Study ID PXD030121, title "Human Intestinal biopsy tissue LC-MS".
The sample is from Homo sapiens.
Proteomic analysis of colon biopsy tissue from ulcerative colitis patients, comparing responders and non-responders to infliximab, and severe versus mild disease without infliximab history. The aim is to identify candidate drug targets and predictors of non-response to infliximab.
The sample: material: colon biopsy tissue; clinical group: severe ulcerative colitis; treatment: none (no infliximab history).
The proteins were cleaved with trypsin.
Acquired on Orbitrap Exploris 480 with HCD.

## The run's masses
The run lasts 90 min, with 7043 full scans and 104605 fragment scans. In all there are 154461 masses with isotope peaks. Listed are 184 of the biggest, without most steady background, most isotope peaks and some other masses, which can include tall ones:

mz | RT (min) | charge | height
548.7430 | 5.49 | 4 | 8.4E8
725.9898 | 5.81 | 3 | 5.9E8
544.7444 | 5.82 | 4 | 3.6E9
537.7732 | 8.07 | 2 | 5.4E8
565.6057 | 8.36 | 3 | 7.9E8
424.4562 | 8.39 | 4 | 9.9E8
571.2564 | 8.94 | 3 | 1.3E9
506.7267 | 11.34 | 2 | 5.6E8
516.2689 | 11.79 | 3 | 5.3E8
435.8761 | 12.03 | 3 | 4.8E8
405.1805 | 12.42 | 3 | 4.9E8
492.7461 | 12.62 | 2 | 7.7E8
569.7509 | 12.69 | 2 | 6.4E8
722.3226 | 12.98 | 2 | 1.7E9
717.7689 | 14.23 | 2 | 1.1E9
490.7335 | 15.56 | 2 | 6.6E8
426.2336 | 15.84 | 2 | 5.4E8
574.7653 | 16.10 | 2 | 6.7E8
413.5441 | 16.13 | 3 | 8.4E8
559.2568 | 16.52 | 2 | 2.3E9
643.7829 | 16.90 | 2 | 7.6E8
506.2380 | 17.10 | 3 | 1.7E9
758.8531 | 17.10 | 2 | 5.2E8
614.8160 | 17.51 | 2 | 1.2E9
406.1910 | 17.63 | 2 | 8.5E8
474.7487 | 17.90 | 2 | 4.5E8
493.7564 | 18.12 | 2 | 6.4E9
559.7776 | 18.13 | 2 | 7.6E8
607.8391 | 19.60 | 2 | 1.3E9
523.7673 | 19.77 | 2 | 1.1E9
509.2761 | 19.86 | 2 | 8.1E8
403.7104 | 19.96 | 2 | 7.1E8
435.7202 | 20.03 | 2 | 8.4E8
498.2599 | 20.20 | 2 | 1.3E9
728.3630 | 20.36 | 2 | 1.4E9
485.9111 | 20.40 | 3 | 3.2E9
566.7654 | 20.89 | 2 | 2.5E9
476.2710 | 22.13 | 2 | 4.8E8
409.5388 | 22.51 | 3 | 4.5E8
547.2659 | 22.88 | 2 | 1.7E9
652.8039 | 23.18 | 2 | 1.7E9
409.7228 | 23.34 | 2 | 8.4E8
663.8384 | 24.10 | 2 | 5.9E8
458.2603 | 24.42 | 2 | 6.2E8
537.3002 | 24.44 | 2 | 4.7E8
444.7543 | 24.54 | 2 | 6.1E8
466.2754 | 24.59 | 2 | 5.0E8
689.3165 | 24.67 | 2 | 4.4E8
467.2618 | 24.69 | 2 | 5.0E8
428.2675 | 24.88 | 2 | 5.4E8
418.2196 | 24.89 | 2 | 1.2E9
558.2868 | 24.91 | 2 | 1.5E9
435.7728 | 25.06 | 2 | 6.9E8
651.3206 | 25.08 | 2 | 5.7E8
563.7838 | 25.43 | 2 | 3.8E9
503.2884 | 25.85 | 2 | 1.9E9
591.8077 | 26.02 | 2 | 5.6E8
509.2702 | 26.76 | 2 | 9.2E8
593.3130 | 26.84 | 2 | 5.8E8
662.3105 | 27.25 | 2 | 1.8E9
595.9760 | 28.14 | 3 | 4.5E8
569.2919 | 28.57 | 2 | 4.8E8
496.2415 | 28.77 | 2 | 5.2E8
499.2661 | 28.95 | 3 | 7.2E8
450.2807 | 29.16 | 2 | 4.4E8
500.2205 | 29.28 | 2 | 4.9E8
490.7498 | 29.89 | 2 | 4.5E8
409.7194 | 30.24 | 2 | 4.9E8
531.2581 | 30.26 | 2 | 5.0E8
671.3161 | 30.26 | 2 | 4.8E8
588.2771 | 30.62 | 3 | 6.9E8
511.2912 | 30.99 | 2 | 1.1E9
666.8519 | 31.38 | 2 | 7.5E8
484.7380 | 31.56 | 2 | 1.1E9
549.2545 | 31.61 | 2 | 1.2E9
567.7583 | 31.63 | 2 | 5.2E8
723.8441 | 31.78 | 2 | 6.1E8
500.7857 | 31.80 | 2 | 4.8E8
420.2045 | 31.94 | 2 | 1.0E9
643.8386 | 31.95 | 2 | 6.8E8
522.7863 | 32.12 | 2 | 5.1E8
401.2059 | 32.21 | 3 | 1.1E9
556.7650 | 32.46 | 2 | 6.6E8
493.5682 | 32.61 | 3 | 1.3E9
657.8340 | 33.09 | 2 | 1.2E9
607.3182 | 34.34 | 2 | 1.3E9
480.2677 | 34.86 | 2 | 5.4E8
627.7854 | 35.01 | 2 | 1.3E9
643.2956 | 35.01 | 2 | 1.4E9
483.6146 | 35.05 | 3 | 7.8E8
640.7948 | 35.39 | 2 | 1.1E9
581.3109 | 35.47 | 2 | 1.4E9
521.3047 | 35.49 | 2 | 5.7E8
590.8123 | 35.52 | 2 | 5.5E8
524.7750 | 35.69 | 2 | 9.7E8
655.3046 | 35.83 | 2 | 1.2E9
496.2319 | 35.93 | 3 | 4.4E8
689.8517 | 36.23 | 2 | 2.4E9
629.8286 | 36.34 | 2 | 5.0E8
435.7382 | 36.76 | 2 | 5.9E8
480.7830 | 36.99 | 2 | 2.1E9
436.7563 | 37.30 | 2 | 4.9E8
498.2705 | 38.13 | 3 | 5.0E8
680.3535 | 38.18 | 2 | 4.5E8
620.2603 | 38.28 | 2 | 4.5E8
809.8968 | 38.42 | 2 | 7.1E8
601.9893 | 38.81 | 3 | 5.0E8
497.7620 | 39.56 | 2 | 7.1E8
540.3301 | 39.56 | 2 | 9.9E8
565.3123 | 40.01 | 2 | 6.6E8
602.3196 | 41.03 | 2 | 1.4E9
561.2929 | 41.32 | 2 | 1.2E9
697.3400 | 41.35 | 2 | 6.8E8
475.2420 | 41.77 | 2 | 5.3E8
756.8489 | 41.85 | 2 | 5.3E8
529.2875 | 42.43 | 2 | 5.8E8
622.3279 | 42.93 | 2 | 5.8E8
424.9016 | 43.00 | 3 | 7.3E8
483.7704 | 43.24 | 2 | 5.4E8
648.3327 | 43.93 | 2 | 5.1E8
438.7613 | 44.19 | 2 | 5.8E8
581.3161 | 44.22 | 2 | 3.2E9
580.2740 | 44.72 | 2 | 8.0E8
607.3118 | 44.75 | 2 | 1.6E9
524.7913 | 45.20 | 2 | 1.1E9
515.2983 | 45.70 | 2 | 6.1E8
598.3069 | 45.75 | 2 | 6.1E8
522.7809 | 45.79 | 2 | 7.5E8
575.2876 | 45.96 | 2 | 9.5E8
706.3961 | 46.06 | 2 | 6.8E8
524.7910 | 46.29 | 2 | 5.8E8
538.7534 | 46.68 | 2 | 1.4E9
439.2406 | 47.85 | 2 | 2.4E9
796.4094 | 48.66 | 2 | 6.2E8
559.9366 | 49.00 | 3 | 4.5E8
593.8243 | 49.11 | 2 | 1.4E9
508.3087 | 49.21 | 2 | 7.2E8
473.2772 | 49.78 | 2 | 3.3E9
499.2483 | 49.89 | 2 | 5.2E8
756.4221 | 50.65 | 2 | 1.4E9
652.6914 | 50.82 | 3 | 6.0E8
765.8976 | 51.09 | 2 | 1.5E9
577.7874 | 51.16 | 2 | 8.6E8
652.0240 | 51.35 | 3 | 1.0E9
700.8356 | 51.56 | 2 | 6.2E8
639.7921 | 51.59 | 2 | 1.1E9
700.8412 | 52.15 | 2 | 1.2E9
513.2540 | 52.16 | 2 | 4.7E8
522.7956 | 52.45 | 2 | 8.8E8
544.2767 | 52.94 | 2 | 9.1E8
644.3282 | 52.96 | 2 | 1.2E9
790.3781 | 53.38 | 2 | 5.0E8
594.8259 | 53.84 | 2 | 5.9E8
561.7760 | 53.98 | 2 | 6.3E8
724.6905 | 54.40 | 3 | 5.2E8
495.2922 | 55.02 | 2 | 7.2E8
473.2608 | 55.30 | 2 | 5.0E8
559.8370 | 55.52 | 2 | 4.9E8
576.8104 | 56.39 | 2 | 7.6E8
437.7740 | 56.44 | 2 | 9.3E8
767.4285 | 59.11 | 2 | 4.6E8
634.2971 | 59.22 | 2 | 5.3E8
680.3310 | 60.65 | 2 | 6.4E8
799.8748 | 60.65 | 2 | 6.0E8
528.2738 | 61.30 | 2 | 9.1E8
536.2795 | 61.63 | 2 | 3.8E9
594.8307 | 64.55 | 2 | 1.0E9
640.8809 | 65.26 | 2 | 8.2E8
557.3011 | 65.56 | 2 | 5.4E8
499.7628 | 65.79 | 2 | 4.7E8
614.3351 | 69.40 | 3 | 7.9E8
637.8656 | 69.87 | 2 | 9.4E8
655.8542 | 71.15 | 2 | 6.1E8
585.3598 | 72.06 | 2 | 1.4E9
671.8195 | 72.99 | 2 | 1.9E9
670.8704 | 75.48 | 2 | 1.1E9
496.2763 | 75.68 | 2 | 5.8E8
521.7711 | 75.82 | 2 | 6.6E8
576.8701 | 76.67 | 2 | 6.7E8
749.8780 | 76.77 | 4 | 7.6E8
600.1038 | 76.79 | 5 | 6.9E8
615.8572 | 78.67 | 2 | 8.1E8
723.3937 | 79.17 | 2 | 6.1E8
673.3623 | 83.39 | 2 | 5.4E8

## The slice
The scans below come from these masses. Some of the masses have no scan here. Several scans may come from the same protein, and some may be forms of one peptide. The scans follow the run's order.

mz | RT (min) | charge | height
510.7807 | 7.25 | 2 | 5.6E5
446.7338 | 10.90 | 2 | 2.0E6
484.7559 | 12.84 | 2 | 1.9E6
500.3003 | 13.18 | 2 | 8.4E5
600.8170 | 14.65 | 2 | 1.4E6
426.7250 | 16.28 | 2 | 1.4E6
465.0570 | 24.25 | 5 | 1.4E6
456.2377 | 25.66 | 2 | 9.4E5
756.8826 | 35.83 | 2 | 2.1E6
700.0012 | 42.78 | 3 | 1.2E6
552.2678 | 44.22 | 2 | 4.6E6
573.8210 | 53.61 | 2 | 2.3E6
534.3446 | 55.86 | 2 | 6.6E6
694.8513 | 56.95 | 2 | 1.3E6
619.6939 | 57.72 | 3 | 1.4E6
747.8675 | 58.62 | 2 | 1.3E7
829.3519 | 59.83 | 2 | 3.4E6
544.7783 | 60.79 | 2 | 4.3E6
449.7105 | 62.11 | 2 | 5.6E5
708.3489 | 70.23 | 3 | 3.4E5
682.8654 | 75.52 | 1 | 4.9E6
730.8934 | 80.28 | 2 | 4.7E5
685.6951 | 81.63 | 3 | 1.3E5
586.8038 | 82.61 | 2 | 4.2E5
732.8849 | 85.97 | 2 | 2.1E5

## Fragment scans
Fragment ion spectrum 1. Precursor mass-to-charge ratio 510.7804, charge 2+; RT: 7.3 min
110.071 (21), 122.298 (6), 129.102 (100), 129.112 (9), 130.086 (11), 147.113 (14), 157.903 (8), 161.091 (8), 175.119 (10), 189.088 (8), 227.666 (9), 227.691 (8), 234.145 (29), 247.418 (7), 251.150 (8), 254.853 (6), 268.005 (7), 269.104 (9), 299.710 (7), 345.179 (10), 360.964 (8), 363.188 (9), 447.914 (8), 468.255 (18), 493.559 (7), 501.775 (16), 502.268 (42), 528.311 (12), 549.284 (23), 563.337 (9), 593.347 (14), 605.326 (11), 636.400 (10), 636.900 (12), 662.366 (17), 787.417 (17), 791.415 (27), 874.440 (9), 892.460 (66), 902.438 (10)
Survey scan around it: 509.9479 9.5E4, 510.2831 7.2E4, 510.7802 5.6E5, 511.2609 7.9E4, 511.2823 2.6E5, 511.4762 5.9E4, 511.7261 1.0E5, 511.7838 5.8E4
Sequences that fit:
* KTEISVESK	99%
Peak annotations: 129.102 y1-H2O; 130.086 y1-NH3; 147.113 y1; 234.145 y2; 345.179 y3-H2O; 363.188 y3; 501.775 precursor-H2O++; 502.268 precursor-NH3++; 549.284 y5; 662.366 y6; 787.417 b7; 791.415 y7; 874.440 b8; 892.460 y8

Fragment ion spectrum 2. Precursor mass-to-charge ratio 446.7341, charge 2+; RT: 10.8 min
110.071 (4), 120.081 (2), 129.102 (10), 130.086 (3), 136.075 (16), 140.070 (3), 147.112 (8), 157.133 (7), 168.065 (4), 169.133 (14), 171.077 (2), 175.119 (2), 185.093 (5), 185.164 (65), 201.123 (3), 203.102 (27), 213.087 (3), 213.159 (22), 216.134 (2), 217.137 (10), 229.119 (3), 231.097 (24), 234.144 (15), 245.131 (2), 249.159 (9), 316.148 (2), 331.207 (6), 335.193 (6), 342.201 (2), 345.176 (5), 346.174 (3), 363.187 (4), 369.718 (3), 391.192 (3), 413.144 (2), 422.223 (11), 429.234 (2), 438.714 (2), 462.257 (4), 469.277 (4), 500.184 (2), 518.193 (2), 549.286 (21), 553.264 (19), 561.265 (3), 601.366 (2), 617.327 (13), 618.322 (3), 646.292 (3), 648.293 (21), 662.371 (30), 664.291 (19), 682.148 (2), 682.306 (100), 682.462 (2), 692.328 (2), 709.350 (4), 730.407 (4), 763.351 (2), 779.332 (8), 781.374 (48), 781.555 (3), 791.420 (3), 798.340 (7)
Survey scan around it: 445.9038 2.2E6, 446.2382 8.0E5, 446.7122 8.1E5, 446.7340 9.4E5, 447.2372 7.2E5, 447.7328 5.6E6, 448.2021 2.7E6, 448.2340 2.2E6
Relative to scan 1, the neutral mass is about 128.09 Da lighter. The peaks in common include scan 1's y1, y2, y3, y5, y6 and y7.
Sequences that fit:
* TEISVESK	99%
Peak annotations: 129.102 y1-H2O; 130.086 y1-NH3; 147.112 y1; 203.102 a2; 213.087 b2-H2O; 216.134 y2-H2O; 231.097 b2; 234.144 y2; 316.148 SVE internal; 345.176 y3-H2O; 363.187 y3; 429.234 EISV internal; 462.257 y4; 549.286 y5; 662.371 y6; 791.420 y7

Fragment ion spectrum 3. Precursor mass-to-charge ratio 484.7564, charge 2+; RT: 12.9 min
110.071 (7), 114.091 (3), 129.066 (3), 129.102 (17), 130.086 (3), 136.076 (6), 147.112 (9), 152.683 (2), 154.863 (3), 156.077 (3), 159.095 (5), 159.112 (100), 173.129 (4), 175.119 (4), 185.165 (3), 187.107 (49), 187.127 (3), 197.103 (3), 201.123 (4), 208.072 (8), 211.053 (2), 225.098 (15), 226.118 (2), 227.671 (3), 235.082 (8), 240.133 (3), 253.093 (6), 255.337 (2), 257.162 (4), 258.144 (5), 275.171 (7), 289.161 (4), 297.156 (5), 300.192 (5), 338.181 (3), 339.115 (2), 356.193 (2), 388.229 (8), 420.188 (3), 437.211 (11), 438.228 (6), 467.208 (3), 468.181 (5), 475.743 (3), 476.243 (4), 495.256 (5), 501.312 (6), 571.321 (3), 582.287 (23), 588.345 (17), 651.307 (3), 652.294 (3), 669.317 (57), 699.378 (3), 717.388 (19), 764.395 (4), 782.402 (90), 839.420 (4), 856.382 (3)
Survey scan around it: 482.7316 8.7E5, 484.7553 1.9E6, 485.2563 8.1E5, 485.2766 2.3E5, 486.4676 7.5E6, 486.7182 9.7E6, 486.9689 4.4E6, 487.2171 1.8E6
Sequences that fit:
* SVLSSGYQK	99%
Peak annotations: 129.102 y1-H2O; 130.086 y1-NH3; 136.076 Y immonium; 147.112 y1; 159.112 a2; 173.129 LS-CO internal; 187.107 b2; 201.123 LS internal; 257.162 y2-H2O; 258.144 y2-NH3; 275.171 y2; 300.192 b3; 438.228 y3; 476.243 precursor-NH3++; 495.256 y4; 582.287 y5; 651.307 y6-H2O; 652.294 y6-NH3; 669.317 y6; 764.395 y7-H2O; 782.402 y7

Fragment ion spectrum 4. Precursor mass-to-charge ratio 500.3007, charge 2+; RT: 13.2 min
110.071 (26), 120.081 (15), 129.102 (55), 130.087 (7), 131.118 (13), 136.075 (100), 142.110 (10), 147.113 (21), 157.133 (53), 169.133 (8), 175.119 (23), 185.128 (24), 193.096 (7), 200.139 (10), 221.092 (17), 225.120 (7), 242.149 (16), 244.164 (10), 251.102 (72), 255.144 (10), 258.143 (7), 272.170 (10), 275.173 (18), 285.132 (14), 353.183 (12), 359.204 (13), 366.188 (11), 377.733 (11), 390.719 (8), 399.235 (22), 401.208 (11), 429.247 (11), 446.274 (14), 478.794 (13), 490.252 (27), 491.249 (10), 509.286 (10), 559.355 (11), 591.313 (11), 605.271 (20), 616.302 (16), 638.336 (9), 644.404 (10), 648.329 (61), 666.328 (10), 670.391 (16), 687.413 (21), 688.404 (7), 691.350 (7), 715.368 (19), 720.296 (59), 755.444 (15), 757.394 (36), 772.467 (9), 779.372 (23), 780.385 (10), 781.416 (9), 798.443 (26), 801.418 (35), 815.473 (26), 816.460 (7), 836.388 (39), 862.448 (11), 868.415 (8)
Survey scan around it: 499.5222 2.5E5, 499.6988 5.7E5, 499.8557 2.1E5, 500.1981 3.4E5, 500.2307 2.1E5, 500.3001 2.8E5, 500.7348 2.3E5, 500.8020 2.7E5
Sequences that fit:
* ALQQLK[Carbamyl]QK	90%
Peak annotations: 129.102 y1-H2O; 130.087 y1-NH3; 147.113 y1; 157.133 a2; 185.128 b2; 258.143 y2-NH3; 275.173 y2; 429.247 y3-NH3; 446.274 y3; 559.355 y4; 670.391 y5-NH3; 687.413 y5; 798.443 y6-NH3; 815.473 y6

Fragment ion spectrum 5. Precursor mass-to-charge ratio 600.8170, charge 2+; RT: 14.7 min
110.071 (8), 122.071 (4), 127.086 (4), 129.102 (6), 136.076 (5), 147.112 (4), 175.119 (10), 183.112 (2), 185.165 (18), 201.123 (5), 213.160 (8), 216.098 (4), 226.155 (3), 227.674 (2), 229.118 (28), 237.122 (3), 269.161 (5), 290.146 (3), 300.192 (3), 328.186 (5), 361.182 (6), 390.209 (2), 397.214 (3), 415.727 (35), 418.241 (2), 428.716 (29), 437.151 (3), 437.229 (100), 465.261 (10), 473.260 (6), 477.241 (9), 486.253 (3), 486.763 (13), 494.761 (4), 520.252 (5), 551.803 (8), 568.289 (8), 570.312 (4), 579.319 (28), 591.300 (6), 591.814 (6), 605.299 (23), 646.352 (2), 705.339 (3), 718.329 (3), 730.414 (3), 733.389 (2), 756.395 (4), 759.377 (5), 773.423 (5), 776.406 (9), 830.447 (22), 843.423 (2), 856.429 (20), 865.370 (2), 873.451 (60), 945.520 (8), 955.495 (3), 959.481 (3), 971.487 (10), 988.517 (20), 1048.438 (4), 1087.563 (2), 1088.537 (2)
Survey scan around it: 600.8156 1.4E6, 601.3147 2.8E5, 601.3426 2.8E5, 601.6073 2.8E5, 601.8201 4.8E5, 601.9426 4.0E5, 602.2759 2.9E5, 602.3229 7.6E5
Sequences that fit:
* LDVPK[Carbamyl]QSSQR	90%
Peak annotations: 175.119 y1; 201.123 a2; 216.098 QS internal; 229.118 b2; 269.161 PK[Carbamyl] internal; 300.192 a3; 328.186 b3; 390.209 y3; 397.214 b7-H2O++; 428.716 y7-NH3++; 437.229 y7++; 477.241 y4; 486.763 y8++; 591.814 precursor-H2O++; 605.299 y5; 759.377 y6-NH3; 776.406 y6; 856.429 y7-NH3; 873.451 y7; 955.495 y8-NH3

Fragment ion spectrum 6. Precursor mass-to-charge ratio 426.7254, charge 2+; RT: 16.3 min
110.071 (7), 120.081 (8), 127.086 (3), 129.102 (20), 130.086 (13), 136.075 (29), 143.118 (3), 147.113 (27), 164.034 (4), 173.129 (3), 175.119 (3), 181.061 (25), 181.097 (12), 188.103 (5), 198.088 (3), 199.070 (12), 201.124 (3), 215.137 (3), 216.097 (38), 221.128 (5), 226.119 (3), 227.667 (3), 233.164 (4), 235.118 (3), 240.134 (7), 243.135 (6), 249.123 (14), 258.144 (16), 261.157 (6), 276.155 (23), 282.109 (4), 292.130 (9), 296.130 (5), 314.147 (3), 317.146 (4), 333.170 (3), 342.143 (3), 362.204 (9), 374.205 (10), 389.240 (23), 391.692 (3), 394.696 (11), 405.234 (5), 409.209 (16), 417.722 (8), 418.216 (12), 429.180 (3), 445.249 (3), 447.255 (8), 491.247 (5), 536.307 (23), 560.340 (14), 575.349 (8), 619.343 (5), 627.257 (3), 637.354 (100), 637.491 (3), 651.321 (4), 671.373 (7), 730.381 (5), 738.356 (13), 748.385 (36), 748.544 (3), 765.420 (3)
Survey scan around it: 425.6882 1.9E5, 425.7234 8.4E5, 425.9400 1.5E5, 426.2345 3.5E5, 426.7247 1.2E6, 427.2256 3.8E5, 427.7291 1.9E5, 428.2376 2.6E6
Sequences that fit:
* SQTFLEK	99%
Peak annotations: 120.081 F immonium; 129.102 y1-H2O; 130.086 y1-NH3; 147.113 y1; 188.103 a2; 198.088 b2-H2O; 199.070 b2-NH3; 215.137 LE-CO internal; 216.097 b2; 221.128 TF-CO internal; 233.164 FL-CO internal; 243.135 LE internal; 249.123 TF internal; 258.144 y2-H2O; 261.157 FL internal; 276.155 y2; 317.146 b3; 362.204 TFL internal; 374.205 y6-H2O++; 389.240 y3; 417.722 precursor-H2O++; 418.216 precursor-NH3++; 491.247 TFLE internal; 536.307 y4; 619.343 y5-H2O; 637.354 y5; 748.385 y6-NH3; 765.420 y6

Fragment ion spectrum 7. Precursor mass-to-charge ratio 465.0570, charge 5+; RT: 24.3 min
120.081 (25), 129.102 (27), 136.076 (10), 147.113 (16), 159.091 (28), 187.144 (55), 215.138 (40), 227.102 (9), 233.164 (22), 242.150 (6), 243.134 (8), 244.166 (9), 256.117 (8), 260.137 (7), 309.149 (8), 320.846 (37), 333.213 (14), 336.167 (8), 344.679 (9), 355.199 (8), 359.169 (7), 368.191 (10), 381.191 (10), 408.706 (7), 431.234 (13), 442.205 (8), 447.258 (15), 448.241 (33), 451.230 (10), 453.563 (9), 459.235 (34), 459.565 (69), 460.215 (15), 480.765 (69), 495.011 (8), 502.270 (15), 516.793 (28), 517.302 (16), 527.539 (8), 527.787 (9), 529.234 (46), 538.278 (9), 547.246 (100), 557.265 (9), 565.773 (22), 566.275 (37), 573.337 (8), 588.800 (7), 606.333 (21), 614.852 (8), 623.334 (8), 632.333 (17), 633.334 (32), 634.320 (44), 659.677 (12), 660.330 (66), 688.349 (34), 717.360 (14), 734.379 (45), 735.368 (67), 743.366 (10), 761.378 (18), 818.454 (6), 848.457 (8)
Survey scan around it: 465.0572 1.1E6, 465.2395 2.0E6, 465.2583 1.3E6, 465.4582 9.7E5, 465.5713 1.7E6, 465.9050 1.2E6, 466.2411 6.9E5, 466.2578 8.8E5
Sequences that fit:
* TLLQKPHVDITDPEKPHQPK	85%
Peak annotations: 129.102 y1-H2O; 147.113 y1; 187.144 a2; 215.138 b2; 244.166 y2; 320.846 y8+++; 355.199 y3-NH3; 480.765 y8++; 516.793 b9++; 538.278 y9++; 573.337 b10++; 588.800 y10++; 606.333 y5; 614.852 b11-H2O++
Apparently also in the isolation window: RSDTSLTWNSVK (3+), giving 333.213 y3; 359.169 b3; 447.258 y4; 460.215 b4; 547.246 b5; 633.334 y5; 660.330 b6; 734.379 y6; 761.378 b7

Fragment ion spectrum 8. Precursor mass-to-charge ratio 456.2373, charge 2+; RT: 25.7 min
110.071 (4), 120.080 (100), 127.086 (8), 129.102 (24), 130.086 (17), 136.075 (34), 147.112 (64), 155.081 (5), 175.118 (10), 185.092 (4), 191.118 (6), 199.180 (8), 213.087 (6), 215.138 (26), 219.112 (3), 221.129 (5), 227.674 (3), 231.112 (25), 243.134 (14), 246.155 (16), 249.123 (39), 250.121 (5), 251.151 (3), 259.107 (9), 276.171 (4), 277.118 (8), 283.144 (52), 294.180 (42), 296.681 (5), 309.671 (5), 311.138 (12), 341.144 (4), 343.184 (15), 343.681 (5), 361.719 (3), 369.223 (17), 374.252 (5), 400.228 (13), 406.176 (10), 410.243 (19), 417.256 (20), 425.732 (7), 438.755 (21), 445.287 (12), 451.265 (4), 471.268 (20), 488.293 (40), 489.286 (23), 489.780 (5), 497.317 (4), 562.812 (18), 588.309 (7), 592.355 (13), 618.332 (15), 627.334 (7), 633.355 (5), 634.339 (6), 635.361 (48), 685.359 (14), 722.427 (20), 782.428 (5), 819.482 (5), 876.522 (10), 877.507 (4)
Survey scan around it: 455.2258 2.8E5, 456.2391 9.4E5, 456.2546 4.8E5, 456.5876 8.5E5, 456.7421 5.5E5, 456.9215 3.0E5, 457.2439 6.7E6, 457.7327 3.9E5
Sequences that fit:
* EFFAK[Carbamyl]AR	90%
Peak annotations: 120.080 F immonium; 175.118 y1; 246.155 y2; 249.123 a2; 259.107 b2-H2O; 277.118 b2; 309.671 y5-NH3++; 400.228 y3-NH3; 406.176 b3-H2O; 417.256 y3; 471.268 y4-NH3; 488.293 y4; 618.332 y5-NH3; 635.361 y5; 782.428 y6

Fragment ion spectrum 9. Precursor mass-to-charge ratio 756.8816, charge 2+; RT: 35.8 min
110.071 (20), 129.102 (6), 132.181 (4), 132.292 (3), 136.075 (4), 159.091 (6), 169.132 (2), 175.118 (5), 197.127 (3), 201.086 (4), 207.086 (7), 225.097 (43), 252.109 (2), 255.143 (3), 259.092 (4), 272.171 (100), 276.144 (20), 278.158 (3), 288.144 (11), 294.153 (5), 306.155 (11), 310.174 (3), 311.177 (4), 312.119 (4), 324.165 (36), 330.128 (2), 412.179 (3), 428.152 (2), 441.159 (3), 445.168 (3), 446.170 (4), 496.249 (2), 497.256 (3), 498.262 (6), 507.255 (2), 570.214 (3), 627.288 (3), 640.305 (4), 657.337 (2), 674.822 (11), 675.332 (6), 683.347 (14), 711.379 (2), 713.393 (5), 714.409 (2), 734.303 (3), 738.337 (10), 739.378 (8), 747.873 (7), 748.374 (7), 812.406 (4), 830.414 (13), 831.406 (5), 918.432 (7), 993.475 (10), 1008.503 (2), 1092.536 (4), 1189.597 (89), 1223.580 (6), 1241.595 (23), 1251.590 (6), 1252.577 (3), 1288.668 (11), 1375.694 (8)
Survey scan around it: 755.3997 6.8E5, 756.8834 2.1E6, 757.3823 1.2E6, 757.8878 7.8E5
Sequences that fit:
* HSVPVYFPAQDPR	99%
Peak annotations: 110.071 H immonium; 136.075 Y immonium; 169.132 VP-CO internal; 175.118 y1; 197.127 VP internal; 207.086 b2-H2O; 225.097 b2; 255.143 y2-NH3; 272.171 y2; 306.155 b3-H2O; 324.165 b3; 412.179 PAQD internal; 507.255 PVYF internal; 683.347 b6; 747.873 precursor-H2O++; 748.374 precursor-NH3++; 812.406 b7-H2O; 830.414 b7; 993.475 y8; 1092.536 y9; 1189.597 y10; 1223.580 b11-H2O; 1241.595 b11; 1288.668 y11; 1375.694 y12

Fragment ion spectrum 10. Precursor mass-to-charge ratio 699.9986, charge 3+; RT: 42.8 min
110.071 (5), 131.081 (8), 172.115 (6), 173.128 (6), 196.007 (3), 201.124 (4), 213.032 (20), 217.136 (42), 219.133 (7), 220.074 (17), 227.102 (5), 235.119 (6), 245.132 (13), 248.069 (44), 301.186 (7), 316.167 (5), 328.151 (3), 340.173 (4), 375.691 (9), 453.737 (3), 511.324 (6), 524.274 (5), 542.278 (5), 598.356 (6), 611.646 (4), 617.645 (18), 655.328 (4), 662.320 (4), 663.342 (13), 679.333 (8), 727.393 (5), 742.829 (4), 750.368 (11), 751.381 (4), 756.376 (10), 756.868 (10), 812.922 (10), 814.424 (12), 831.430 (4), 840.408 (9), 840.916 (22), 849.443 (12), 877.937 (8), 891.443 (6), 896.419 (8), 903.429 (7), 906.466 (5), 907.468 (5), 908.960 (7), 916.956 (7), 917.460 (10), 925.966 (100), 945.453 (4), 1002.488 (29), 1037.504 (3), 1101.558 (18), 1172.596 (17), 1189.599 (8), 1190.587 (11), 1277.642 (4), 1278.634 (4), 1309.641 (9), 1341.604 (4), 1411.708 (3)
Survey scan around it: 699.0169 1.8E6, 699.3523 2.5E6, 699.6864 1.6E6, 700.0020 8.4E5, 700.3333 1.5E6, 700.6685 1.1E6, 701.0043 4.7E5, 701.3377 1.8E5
Sequences that fit:
* SC[Carbamidomethyl]PETLTHAVGMSESPIGPK	99%
Peak annotations: 110.071 H immonium; 220.074 a2; 227.102 PE internal; 248.069 b2; 301.186 y3; 328.151 PET internal; 511.324 y5; 542.278 y11-H2O++; 598.356 y6; 617.645 y18+++; 655.328 y13++; 727.393 y7; 812.922 y16++; 814.424 y8; 916.956 y18-H2O++; 917.460 y18-NH3++; 925.966 y18++; 945.453 y9; 1002.488 y10; 1101.558 y11; 1172.596 y12; 1309.641 y13

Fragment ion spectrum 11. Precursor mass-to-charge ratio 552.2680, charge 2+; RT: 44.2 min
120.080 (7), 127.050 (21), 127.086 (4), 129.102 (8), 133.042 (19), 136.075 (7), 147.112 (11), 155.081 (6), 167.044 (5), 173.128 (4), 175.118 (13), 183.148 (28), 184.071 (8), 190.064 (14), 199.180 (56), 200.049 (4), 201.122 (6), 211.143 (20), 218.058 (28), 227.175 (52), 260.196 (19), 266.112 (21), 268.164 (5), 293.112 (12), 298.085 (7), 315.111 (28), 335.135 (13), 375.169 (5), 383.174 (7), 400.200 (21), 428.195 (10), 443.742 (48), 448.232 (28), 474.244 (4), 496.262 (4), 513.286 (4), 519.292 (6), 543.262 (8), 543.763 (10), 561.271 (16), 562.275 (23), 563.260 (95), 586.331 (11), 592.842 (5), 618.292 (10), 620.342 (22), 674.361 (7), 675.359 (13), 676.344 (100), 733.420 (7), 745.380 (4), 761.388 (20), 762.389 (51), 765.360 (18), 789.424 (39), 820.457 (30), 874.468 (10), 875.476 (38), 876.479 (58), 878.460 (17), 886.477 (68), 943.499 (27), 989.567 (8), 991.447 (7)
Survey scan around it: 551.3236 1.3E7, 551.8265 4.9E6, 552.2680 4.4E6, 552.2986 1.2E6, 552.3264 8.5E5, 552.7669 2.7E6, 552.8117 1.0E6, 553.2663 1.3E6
Sequences that fit:
* C[Carbamidomethyl]GPLIDLC[Carbamidomethyl]R	99%
Peak annotations: 127.086 GP-CO internal; 133.042 a1; 155.081 GP internal; 175.118 y1; 183.148 PL-CO internal; 190.064 a2; 200.049 b2-H2O; 211.143 PL internal; 218.058 b2; 268.164 GPL internal; 315.111 b3; 400.200 a4; 428.195 b4; 443.742 y7++; 448.232 y3; 543.262 precursor-H2O++; 543.763 precursor-H2O++ 13C; 563.260 y4; 676.344 y5; 789.424 y6; 886.477 y7; 943.499 y8
Apparently also in the isolation window: LLISLSQGNR (2+), giving 227.175 b2; 474.244 y4; 561.271 y5; 761.388 y7; 874.468 y8

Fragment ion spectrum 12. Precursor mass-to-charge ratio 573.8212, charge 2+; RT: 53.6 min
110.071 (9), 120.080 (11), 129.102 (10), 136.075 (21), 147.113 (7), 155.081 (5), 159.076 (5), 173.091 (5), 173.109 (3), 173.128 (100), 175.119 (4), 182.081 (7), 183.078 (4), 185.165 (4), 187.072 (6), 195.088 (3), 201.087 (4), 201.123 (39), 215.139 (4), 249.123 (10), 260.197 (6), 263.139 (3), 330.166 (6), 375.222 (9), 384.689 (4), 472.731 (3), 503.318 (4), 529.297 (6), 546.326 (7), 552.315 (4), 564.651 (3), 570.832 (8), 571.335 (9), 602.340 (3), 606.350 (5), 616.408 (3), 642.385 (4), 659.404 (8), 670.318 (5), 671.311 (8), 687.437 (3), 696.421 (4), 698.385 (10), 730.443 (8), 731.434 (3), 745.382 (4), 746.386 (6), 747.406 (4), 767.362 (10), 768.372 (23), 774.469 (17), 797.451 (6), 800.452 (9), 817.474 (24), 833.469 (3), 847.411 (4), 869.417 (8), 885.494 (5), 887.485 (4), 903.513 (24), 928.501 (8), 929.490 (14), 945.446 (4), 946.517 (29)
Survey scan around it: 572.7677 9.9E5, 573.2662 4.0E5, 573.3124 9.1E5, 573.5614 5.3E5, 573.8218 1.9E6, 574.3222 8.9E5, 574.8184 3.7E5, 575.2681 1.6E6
Sequences that fit:
* SLESALK[Carbamyl]DLK	90%
Peak annotations: 129.102 y1-H2O; 147.113 y1; 159.076 SA internal; 173.128 a2; 201.123 b2; 260.197 y2; 330.166 b3; 375.222 y3; 529.297 y4-NH3; 546.326 y4; 642.385 y5-NH3; 659.404 y5; 730.443 y6; 800.452 y7-NH3; 817.474 y7; 928.501 y8-H2O; 929.490 y8-NH3; 946.517 y8

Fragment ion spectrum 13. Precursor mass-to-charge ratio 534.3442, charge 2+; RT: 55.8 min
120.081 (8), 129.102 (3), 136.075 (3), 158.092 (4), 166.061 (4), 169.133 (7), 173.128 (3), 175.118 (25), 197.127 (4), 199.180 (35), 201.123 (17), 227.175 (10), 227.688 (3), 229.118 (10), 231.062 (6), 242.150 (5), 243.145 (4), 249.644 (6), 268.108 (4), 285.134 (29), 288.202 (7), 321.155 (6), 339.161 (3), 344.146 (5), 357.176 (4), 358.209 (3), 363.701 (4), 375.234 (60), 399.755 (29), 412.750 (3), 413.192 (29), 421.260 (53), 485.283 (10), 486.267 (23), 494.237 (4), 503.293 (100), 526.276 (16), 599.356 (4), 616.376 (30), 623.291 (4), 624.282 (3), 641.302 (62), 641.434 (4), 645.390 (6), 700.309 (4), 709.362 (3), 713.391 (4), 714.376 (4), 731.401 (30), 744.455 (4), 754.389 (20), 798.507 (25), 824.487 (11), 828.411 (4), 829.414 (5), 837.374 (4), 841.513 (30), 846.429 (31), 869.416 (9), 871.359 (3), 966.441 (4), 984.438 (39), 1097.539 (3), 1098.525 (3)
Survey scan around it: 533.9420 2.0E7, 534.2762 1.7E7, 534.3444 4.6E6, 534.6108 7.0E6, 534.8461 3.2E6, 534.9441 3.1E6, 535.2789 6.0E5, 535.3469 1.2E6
Sequences that fit:
* IIPVDK[Carbamyl]LVK	30%
* IIPVDKLVK[Carbamyl]	10%
Peak annotations under the best match: 129.102 y1-H2O; 199.180 a2; 227.175 b2; 412.750 y7-NH3++; 421.260 y7++; 645.390 y5; 744.455 y6; 824.487 y7-NH3; 841.513 y7

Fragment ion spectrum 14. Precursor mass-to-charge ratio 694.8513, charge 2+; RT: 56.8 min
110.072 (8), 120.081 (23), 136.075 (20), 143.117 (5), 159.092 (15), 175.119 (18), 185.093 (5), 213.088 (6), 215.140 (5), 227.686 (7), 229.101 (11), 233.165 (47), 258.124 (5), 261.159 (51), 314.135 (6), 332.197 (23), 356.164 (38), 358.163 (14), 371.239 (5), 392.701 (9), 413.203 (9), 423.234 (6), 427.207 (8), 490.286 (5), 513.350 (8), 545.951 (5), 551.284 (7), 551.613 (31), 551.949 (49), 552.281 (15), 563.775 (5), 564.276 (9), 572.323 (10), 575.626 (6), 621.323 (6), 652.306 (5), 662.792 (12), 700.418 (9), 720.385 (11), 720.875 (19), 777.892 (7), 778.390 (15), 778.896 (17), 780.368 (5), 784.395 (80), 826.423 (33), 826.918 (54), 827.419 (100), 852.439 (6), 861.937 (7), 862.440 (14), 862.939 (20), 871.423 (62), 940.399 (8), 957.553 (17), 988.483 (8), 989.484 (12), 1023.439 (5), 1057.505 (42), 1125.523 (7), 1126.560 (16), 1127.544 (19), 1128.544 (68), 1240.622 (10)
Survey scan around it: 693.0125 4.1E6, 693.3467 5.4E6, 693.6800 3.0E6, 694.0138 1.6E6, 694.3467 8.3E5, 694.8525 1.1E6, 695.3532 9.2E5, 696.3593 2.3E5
Sequences that fit:
* FLAWSPDNSPVR	99%
Peak annotations: 120.081 F immonium; 159.092 W immonium; 175.119 y1; 233.165 a2; 261.159 b2; 332.197 b3; 371.239 y3; 392.701 y7++; 427.207 y8-H2O++; 621.323 y11++; 784.395 y7; 871.423 y8; 1057.505 y9; 1128.544 y10

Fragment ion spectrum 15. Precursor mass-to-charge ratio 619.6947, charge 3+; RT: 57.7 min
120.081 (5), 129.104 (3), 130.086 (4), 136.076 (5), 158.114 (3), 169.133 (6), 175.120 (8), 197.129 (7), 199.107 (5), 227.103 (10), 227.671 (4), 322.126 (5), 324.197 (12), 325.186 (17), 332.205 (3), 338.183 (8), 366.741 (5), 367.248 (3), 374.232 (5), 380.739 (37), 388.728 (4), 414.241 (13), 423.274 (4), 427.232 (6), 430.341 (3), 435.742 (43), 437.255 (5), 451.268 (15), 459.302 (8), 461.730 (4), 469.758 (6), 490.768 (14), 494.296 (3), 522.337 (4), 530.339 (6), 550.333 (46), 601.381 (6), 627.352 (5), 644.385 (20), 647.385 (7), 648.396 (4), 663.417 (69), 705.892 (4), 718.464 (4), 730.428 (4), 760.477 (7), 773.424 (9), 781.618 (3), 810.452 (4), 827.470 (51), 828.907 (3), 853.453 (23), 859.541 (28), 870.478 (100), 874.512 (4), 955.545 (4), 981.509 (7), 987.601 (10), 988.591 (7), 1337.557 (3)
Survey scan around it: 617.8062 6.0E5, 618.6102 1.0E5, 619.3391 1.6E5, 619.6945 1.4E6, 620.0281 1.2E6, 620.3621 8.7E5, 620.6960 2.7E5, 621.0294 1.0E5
Sequences that fit:
* ISHLVLPVQPENALK[Carbamyl]R	90%
Peak annotations: 169.133 PV-CO internal; 175.120 y1; 197.129 PV internal; 199.107 PE-CO internal; 227.103 PE internal; 325.186 PVQ internal; 338.183 b3; 380.739 b7++; 423.274 a4; 427.232 y7-NH3++; 435.742 y7++; 451.268 b4; 459.302 y3; 490.768 y8-H2O++; 494.296 b9++; 522.337 a5; 530.339 y4; 550.333 b5; 627.352 y5-NH3; 644.385 y5; 663.417 b6; 760.477 b7; 773.424 y6; 853.453 y7-NH3; 859.541 b8; 870.478 y7; 981.509 y8-NH3; 987.601 b9

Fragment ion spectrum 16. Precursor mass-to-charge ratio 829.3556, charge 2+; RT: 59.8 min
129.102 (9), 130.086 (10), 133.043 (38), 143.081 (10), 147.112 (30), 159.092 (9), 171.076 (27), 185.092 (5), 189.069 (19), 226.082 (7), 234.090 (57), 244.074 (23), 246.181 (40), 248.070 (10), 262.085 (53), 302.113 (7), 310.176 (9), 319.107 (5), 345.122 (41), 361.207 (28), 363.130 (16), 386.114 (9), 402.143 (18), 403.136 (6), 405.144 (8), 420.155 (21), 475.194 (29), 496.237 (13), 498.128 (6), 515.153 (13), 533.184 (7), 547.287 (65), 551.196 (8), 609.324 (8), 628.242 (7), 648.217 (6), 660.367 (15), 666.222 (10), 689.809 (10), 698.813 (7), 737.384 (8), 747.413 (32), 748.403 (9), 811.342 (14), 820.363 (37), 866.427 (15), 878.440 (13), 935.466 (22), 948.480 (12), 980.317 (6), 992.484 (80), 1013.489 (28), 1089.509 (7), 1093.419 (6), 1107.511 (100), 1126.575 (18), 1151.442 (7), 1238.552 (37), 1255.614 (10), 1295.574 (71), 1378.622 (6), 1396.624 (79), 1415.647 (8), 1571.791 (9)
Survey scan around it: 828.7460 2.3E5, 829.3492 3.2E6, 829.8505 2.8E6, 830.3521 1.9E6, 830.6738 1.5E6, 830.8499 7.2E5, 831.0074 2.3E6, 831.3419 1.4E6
Sequences that fit:
* C[Carbamidomethyl]TTGMDGGMSIWDVK	99%
Peak annotations: 129.102 y1-H2O; 130.086 y1-NH3; 133.043 a1; 147.112 y1; 159.092 W immonium; 189.069 GM internal; 234.090 a2; 244.074 b2-H2O; 246.181 y2; 262.085 b2; 302.113 WD internal; 345.122 b3-H2O; 361.207 y3; 363.130 b3; 402.143 b4-H2O; 405.144 TGMD internal; 420.155 b4; 533.184 b5-H2O; 547.287 y4; 551.196 b5; 648.217 b6-H2O; 660.367 y5; 666.222 b6; 689.809 y13-H2O++; 698.813 y13++; 878.440 y7; 935.466 y8; 980.317 b10-H2O; 992.484 y9; 1089.509 y10-H2O; 1093.419 b11-H2O; 1107.511 y10; 1238.552 y11; 1295.574 y12; 1378.622 y13-H2O; 1396.624 y13

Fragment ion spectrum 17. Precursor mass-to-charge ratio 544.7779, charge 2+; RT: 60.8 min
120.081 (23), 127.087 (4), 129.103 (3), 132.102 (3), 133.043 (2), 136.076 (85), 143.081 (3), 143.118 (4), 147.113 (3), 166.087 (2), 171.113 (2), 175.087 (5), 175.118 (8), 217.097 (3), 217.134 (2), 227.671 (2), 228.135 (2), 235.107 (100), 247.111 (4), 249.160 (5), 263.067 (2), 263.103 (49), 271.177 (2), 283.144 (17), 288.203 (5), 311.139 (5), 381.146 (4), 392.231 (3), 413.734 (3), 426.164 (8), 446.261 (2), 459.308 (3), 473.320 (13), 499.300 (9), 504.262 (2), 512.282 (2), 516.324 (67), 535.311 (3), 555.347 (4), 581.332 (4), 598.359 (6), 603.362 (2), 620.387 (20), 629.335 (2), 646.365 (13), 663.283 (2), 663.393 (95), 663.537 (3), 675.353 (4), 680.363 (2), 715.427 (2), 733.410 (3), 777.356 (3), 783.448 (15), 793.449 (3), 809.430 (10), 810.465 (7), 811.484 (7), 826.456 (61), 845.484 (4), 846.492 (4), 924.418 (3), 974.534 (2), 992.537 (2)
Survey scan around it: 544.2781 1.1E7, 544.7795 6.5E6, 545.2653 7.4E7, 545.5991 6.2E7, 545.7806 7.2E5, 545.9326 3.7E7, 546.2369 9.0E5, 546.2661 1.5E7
Sequences that fit:
* DFYFGK[Carbamyl]LR	90%
Peak annotations: 120.081 F immonium; 136.076 Y immonium; 175.118 y1; 235.107 a2; 263.103 b2; 271.177 y2-NH3; 283.144 FY-CO internal; 288.203 y2; 311.139 FY internal; 413.734 y6++; 426.164 b3; 459.308 y3; 499.300 y4-NH3; 516.324 y4; 646.365 y5-NH3; 663.393 y5; 809.430 y6-NH3; 826.456 y6

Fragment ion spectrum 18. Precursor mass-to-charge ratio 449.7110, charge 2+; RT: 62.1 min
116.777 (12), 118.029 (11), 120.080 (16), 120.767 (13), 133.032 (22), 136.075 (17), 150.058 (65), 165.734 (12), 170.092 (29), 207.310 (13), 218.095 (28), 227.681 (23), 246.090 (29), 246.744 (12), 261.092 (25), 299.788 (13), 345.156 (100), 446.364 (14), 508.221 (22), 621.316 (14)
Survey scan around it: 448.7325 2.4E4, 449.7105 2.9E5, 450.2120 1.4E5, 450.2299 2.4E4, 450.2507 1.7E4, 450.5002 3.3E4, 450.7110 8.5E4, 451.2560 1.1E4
Sequences that fit:
* MVNYIQM	90%
Peak annotations: 136.075 Y immonium; 150.058 y1; 261.092 y2-NH3; 345.156 b3; 508.221 b4; 621.316 b5

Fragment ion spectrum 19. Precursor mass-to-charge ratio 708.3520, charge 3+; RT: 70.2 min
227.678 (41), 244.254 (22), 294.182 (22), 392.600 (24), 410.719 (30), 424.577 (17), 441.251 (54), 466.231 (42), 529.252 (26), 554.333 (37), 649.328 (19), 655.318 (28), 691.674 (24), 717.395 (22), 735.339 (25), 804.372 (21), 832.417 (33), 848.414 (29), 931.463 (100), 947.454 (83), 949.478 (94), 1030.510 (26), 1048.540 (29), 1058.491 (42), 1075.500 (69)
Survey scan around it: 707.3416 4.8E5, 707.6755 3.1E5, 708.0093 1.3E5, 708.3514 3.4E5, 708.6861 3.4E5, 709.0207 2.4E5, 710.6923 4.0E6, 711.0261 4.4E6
Sequences that fit:
* AGPIDHGSLTVQDDYIFFK	99%
Peak annotations: 294.182 y2; 441.251 y3; 466.231 b10-H2O++; 529.252 y8-H2O++; 554.333 y4; 717.395 y5; 735.339 b8; 832.417 y6; 848.414 b9; 931.463 b10-H2O; 947.454 y7; 949.478 b10; 1048.540 b11; 1058.491 y8-NH3; 1075.500 y8

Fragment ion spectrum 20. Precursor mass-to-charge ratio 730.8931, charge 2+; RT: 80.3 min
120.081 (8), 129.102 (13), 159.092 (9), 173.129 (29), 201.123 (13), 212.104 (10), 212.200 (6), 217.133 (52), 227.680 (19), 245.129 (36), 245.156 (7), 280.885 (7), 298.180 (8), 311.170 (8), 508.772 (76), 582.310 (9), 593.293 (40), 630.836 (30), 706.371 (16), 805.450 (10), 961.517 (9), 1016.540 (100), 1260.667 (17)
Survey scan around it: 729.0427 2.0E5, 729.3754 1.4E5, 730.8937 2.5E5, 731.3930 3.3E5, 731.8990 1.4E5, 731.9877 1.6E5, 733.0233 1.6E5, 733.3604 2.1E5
Sequences that fit:
* SIPFPNVLPDFSK	99%
Peak annotations: 120.081 F immonium; 129.102 y1-H2O; 173.129 a2; 201.123 b2; 212.104 PN internal; 217.133 PF-CO internal; 245.129 PF internal; 298.180 b3; 311.170 PNV internal; 508.772 y9++; 582.310 y10++; 593.293 y5; 630.836 y11++; 706.371 y6; 805.450 y7; 1016.540 y9; 1260.667 y11

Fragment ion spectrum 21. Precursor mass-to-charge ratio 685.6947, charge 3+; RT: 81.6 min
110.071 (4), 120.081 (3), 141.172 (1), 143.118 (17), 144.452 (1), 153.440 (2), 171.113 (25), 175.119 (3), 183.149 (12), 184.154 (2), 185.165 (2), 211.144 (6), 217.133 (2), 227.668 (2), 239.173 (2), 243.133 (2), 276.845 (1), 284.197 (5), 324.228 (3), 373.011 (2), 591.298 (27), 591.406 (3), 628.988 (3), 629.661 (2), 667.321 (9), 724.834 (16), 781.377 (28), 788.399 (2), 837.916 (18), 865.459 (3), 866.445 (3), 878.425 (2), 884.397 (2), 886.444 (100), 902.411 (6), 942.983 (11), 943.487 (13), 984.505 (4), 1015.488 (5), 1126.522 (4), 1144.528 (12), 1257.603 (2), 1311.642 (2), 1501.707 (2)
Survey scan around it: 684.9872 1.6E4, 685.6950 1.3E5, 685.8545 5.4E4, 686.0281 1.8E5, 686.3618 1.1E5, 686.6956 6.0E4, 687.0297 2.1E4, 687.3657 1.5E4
Sequences that fit:
* AVLPLLDAQQPC[Carbamidomethyl]YLLYR and a sodium ion in place of a proton (+21.982 Da), position not fixed by the fragments	90%
Peak annotations: 143.118 a2; 171.113 b2; 175.119 y1; 183.149 LP-CO internal; 184.154 LP-CO internal 13C; 211.144 LP internal; 284.197 b3; 324.228 LPL internal; 591.298 y14+++; 724.834 y11++; 781.377 y12++; 837.916 y13++; 886.444 y14++; 942.983 y15++; 943.487 y15++ 13C; 984.505 y7; 1311.642 y10

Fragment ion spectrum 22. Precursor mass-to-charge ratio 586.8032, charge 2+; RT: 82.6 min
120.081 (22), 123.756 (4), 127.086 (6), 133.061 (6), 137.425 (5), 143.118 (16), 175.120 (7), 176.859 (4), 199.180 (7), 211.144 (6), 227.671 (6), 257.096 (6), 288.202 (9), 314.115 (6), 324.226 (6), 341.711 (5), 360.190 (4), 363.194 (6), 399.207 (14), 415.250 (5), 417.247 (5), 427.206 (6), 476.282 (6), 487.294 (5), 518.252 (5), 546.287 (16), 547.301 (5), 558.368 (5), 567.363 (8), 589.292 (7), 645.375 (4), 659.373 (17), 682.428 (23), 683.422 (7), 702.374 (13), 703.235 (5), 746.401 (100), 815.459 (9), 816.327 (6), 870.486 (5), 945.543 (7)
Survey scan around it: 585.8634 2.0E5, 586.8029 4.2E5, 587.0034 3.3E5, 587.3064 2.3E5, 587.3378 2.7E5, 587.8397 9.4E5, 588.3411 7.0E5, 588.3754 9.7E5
Sequences that fit:
* C[Pyro-carbamidomethyl]LGISLEELR	75%
Peak annotations: 175.120 y1; 257.096 b2; 288.202 y2; 314.115 b3; 399.207 a4; 417.247 y3; 427.206 b4; 546.287 y4; 659.373 y5; 746.401 y6

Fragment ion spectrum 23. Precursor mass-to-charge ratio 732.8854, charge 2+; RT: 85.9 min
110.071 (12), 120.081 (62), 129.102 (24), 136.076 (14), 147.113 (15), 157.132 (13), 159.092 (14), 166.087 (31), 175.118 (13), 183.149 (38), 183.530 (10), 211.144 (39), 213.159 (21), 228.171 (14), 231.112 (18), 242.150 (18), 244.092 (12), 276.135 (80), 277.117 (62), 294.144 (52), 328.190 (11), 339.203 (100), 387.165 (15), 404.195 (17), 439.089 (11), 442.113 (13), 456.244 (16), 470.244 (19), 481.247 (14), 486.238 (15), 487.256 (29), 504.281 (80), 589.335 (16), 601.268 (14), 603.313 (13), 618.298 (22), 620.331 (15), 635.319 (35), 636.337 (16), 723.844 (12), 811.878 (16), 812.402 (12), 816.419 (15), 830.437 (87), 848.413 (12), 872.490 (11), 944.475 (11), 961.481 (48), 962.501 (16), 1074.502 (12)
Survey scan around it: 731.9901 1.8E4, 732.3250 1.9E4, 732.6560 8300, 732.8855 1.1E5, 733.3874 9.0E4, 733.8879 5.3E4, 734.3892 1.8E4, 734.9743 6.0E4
Sequences that fit:
* VLDQFQVMPLQF	90%
Peak annotations: 120.081 F immonium; 166.087 y1; 183.149 PL-CO internal; 211.144 PL internal; 213.159 b2; 242.150 LQ internal; 244.092 DQ internal; 276.135 y2-H2O; 277.117 y2-NH3; 294.144 y2; 328.190 b3; 339.203 PLQ internal; 404.195 QFQ internal; 456.244 b4; 470.244 MPLQ internal; 487.256 y4-NH3; 504.281 y4; 603.313 b5; 618.298 y5-NH3; 635.319 y5; 830.437 b7; 961.481 b8

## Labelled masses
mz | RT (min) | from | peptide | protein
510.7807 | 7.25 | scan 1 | KTEISVESK | TWF2
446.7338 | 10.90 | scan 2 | TEISVESK | TWF2
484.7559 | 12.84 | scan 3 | SVLSSGYQK | TOR1AIP1
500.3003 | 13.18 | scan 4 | ALQQLK[Carbamyl]QK | TWF2
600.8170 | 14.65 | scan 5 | LDVPK[Carbamyl]QSSQR | ARPC1B
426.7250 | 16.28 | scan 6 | SQTFLEK | TOR1AIP1
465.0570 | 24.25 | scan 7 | TLLQKPHVDITDPEKPHQPK | NDUFV3
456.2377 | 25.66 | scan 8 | EFFAK[Carbamyl]AR | TWF2
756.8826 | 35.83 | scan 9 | HSVPVYFPAQDPR | ARSB
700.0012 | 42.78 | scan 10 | SC[Carbamidomethyl]PETLTHAVGMSESPIGPK | TNS3
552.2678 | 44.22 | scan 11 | C[Carbamidomethyl]GPLIDLC[Carbamidomethyl]R | TARS1
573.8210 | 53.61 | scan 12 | SLESALK[Carbamyl]DLK | ARPC1B
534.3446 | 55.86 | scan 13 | IIPVDK[Carbamyl]LVK (only a guess) | MAPRE1, if the peptide is right
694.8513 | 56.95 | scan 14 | FLAWSPDNSPVR | TWF2
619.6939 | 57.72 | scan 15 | ISHLVLPVQPENALK[Carbamyl]R | TOR1AIP1
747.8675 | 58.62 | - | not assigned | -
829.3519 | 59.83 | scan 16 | C[Carbamidomethyl]TTGMDGGMSIWDVK | ARPC1B
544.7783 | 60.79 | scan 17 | DFYFGK[Carbamyl]LR | MAPRE1 (or a close relative)
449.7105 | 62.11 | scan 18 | MVNYIQM | TWF2
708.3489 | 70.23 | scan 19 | AGPIDHGSLTVQDDYIFFK | SORCS2
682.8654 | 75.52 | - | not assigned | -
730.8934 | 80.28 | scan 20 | SIPFPNVLPDFSK | TNS3
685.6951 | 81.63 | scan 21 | AVLPLLDAQQPC[Carbamidomethyl]YLLYR with a sodium ion in place of a proton (+21.982 Da); the site is not settled | TWF2
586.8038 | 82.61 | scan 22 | C[Pyro-carbamidomethyl]LGISLEELR (uncertain) | GALK2, if the peptide is right
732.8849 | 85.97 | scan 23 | VLDQFQVMPLQF | SORCS2

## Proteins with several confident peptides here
- Scans 1, 2, 4, 8, 14, 18 and 21: 7 peptides of Twinfilin-2 (TWF2, Q6IBS0). These scans cover residues 15-21, 56-72, 85-96, 163-171 and 189-203 of its 349 residues.
- Scans 3, 6 and 15: 3 peptides of Torsin-1A-interacting protein 1 (TOR1AIP1, Q5JTV8). These scans cover residues 277-285, 390-396 and 564-579 of its 583 residues.
- Scans 5, 12 and 16: 3 peptides of Actin-related protein 2/3 complex subunit 1B (ARPC1B, O15143). These scans cover residues 285-294 and 346-370 of its 372 residues.
- Scans 10 and 20: 2 peptides of Tensin-3 (TNS3, Q68CZ2). These scans cover residues 887-906 and 1131-1143 of its 1445 residues.
- Scans 19 and 23: 2 peptides of VPS10 domain-containing receptor SorCS2 (SORCS2, Q96PQ0). These scans cover residues 339-357 and 955-966 of its 1159 residues.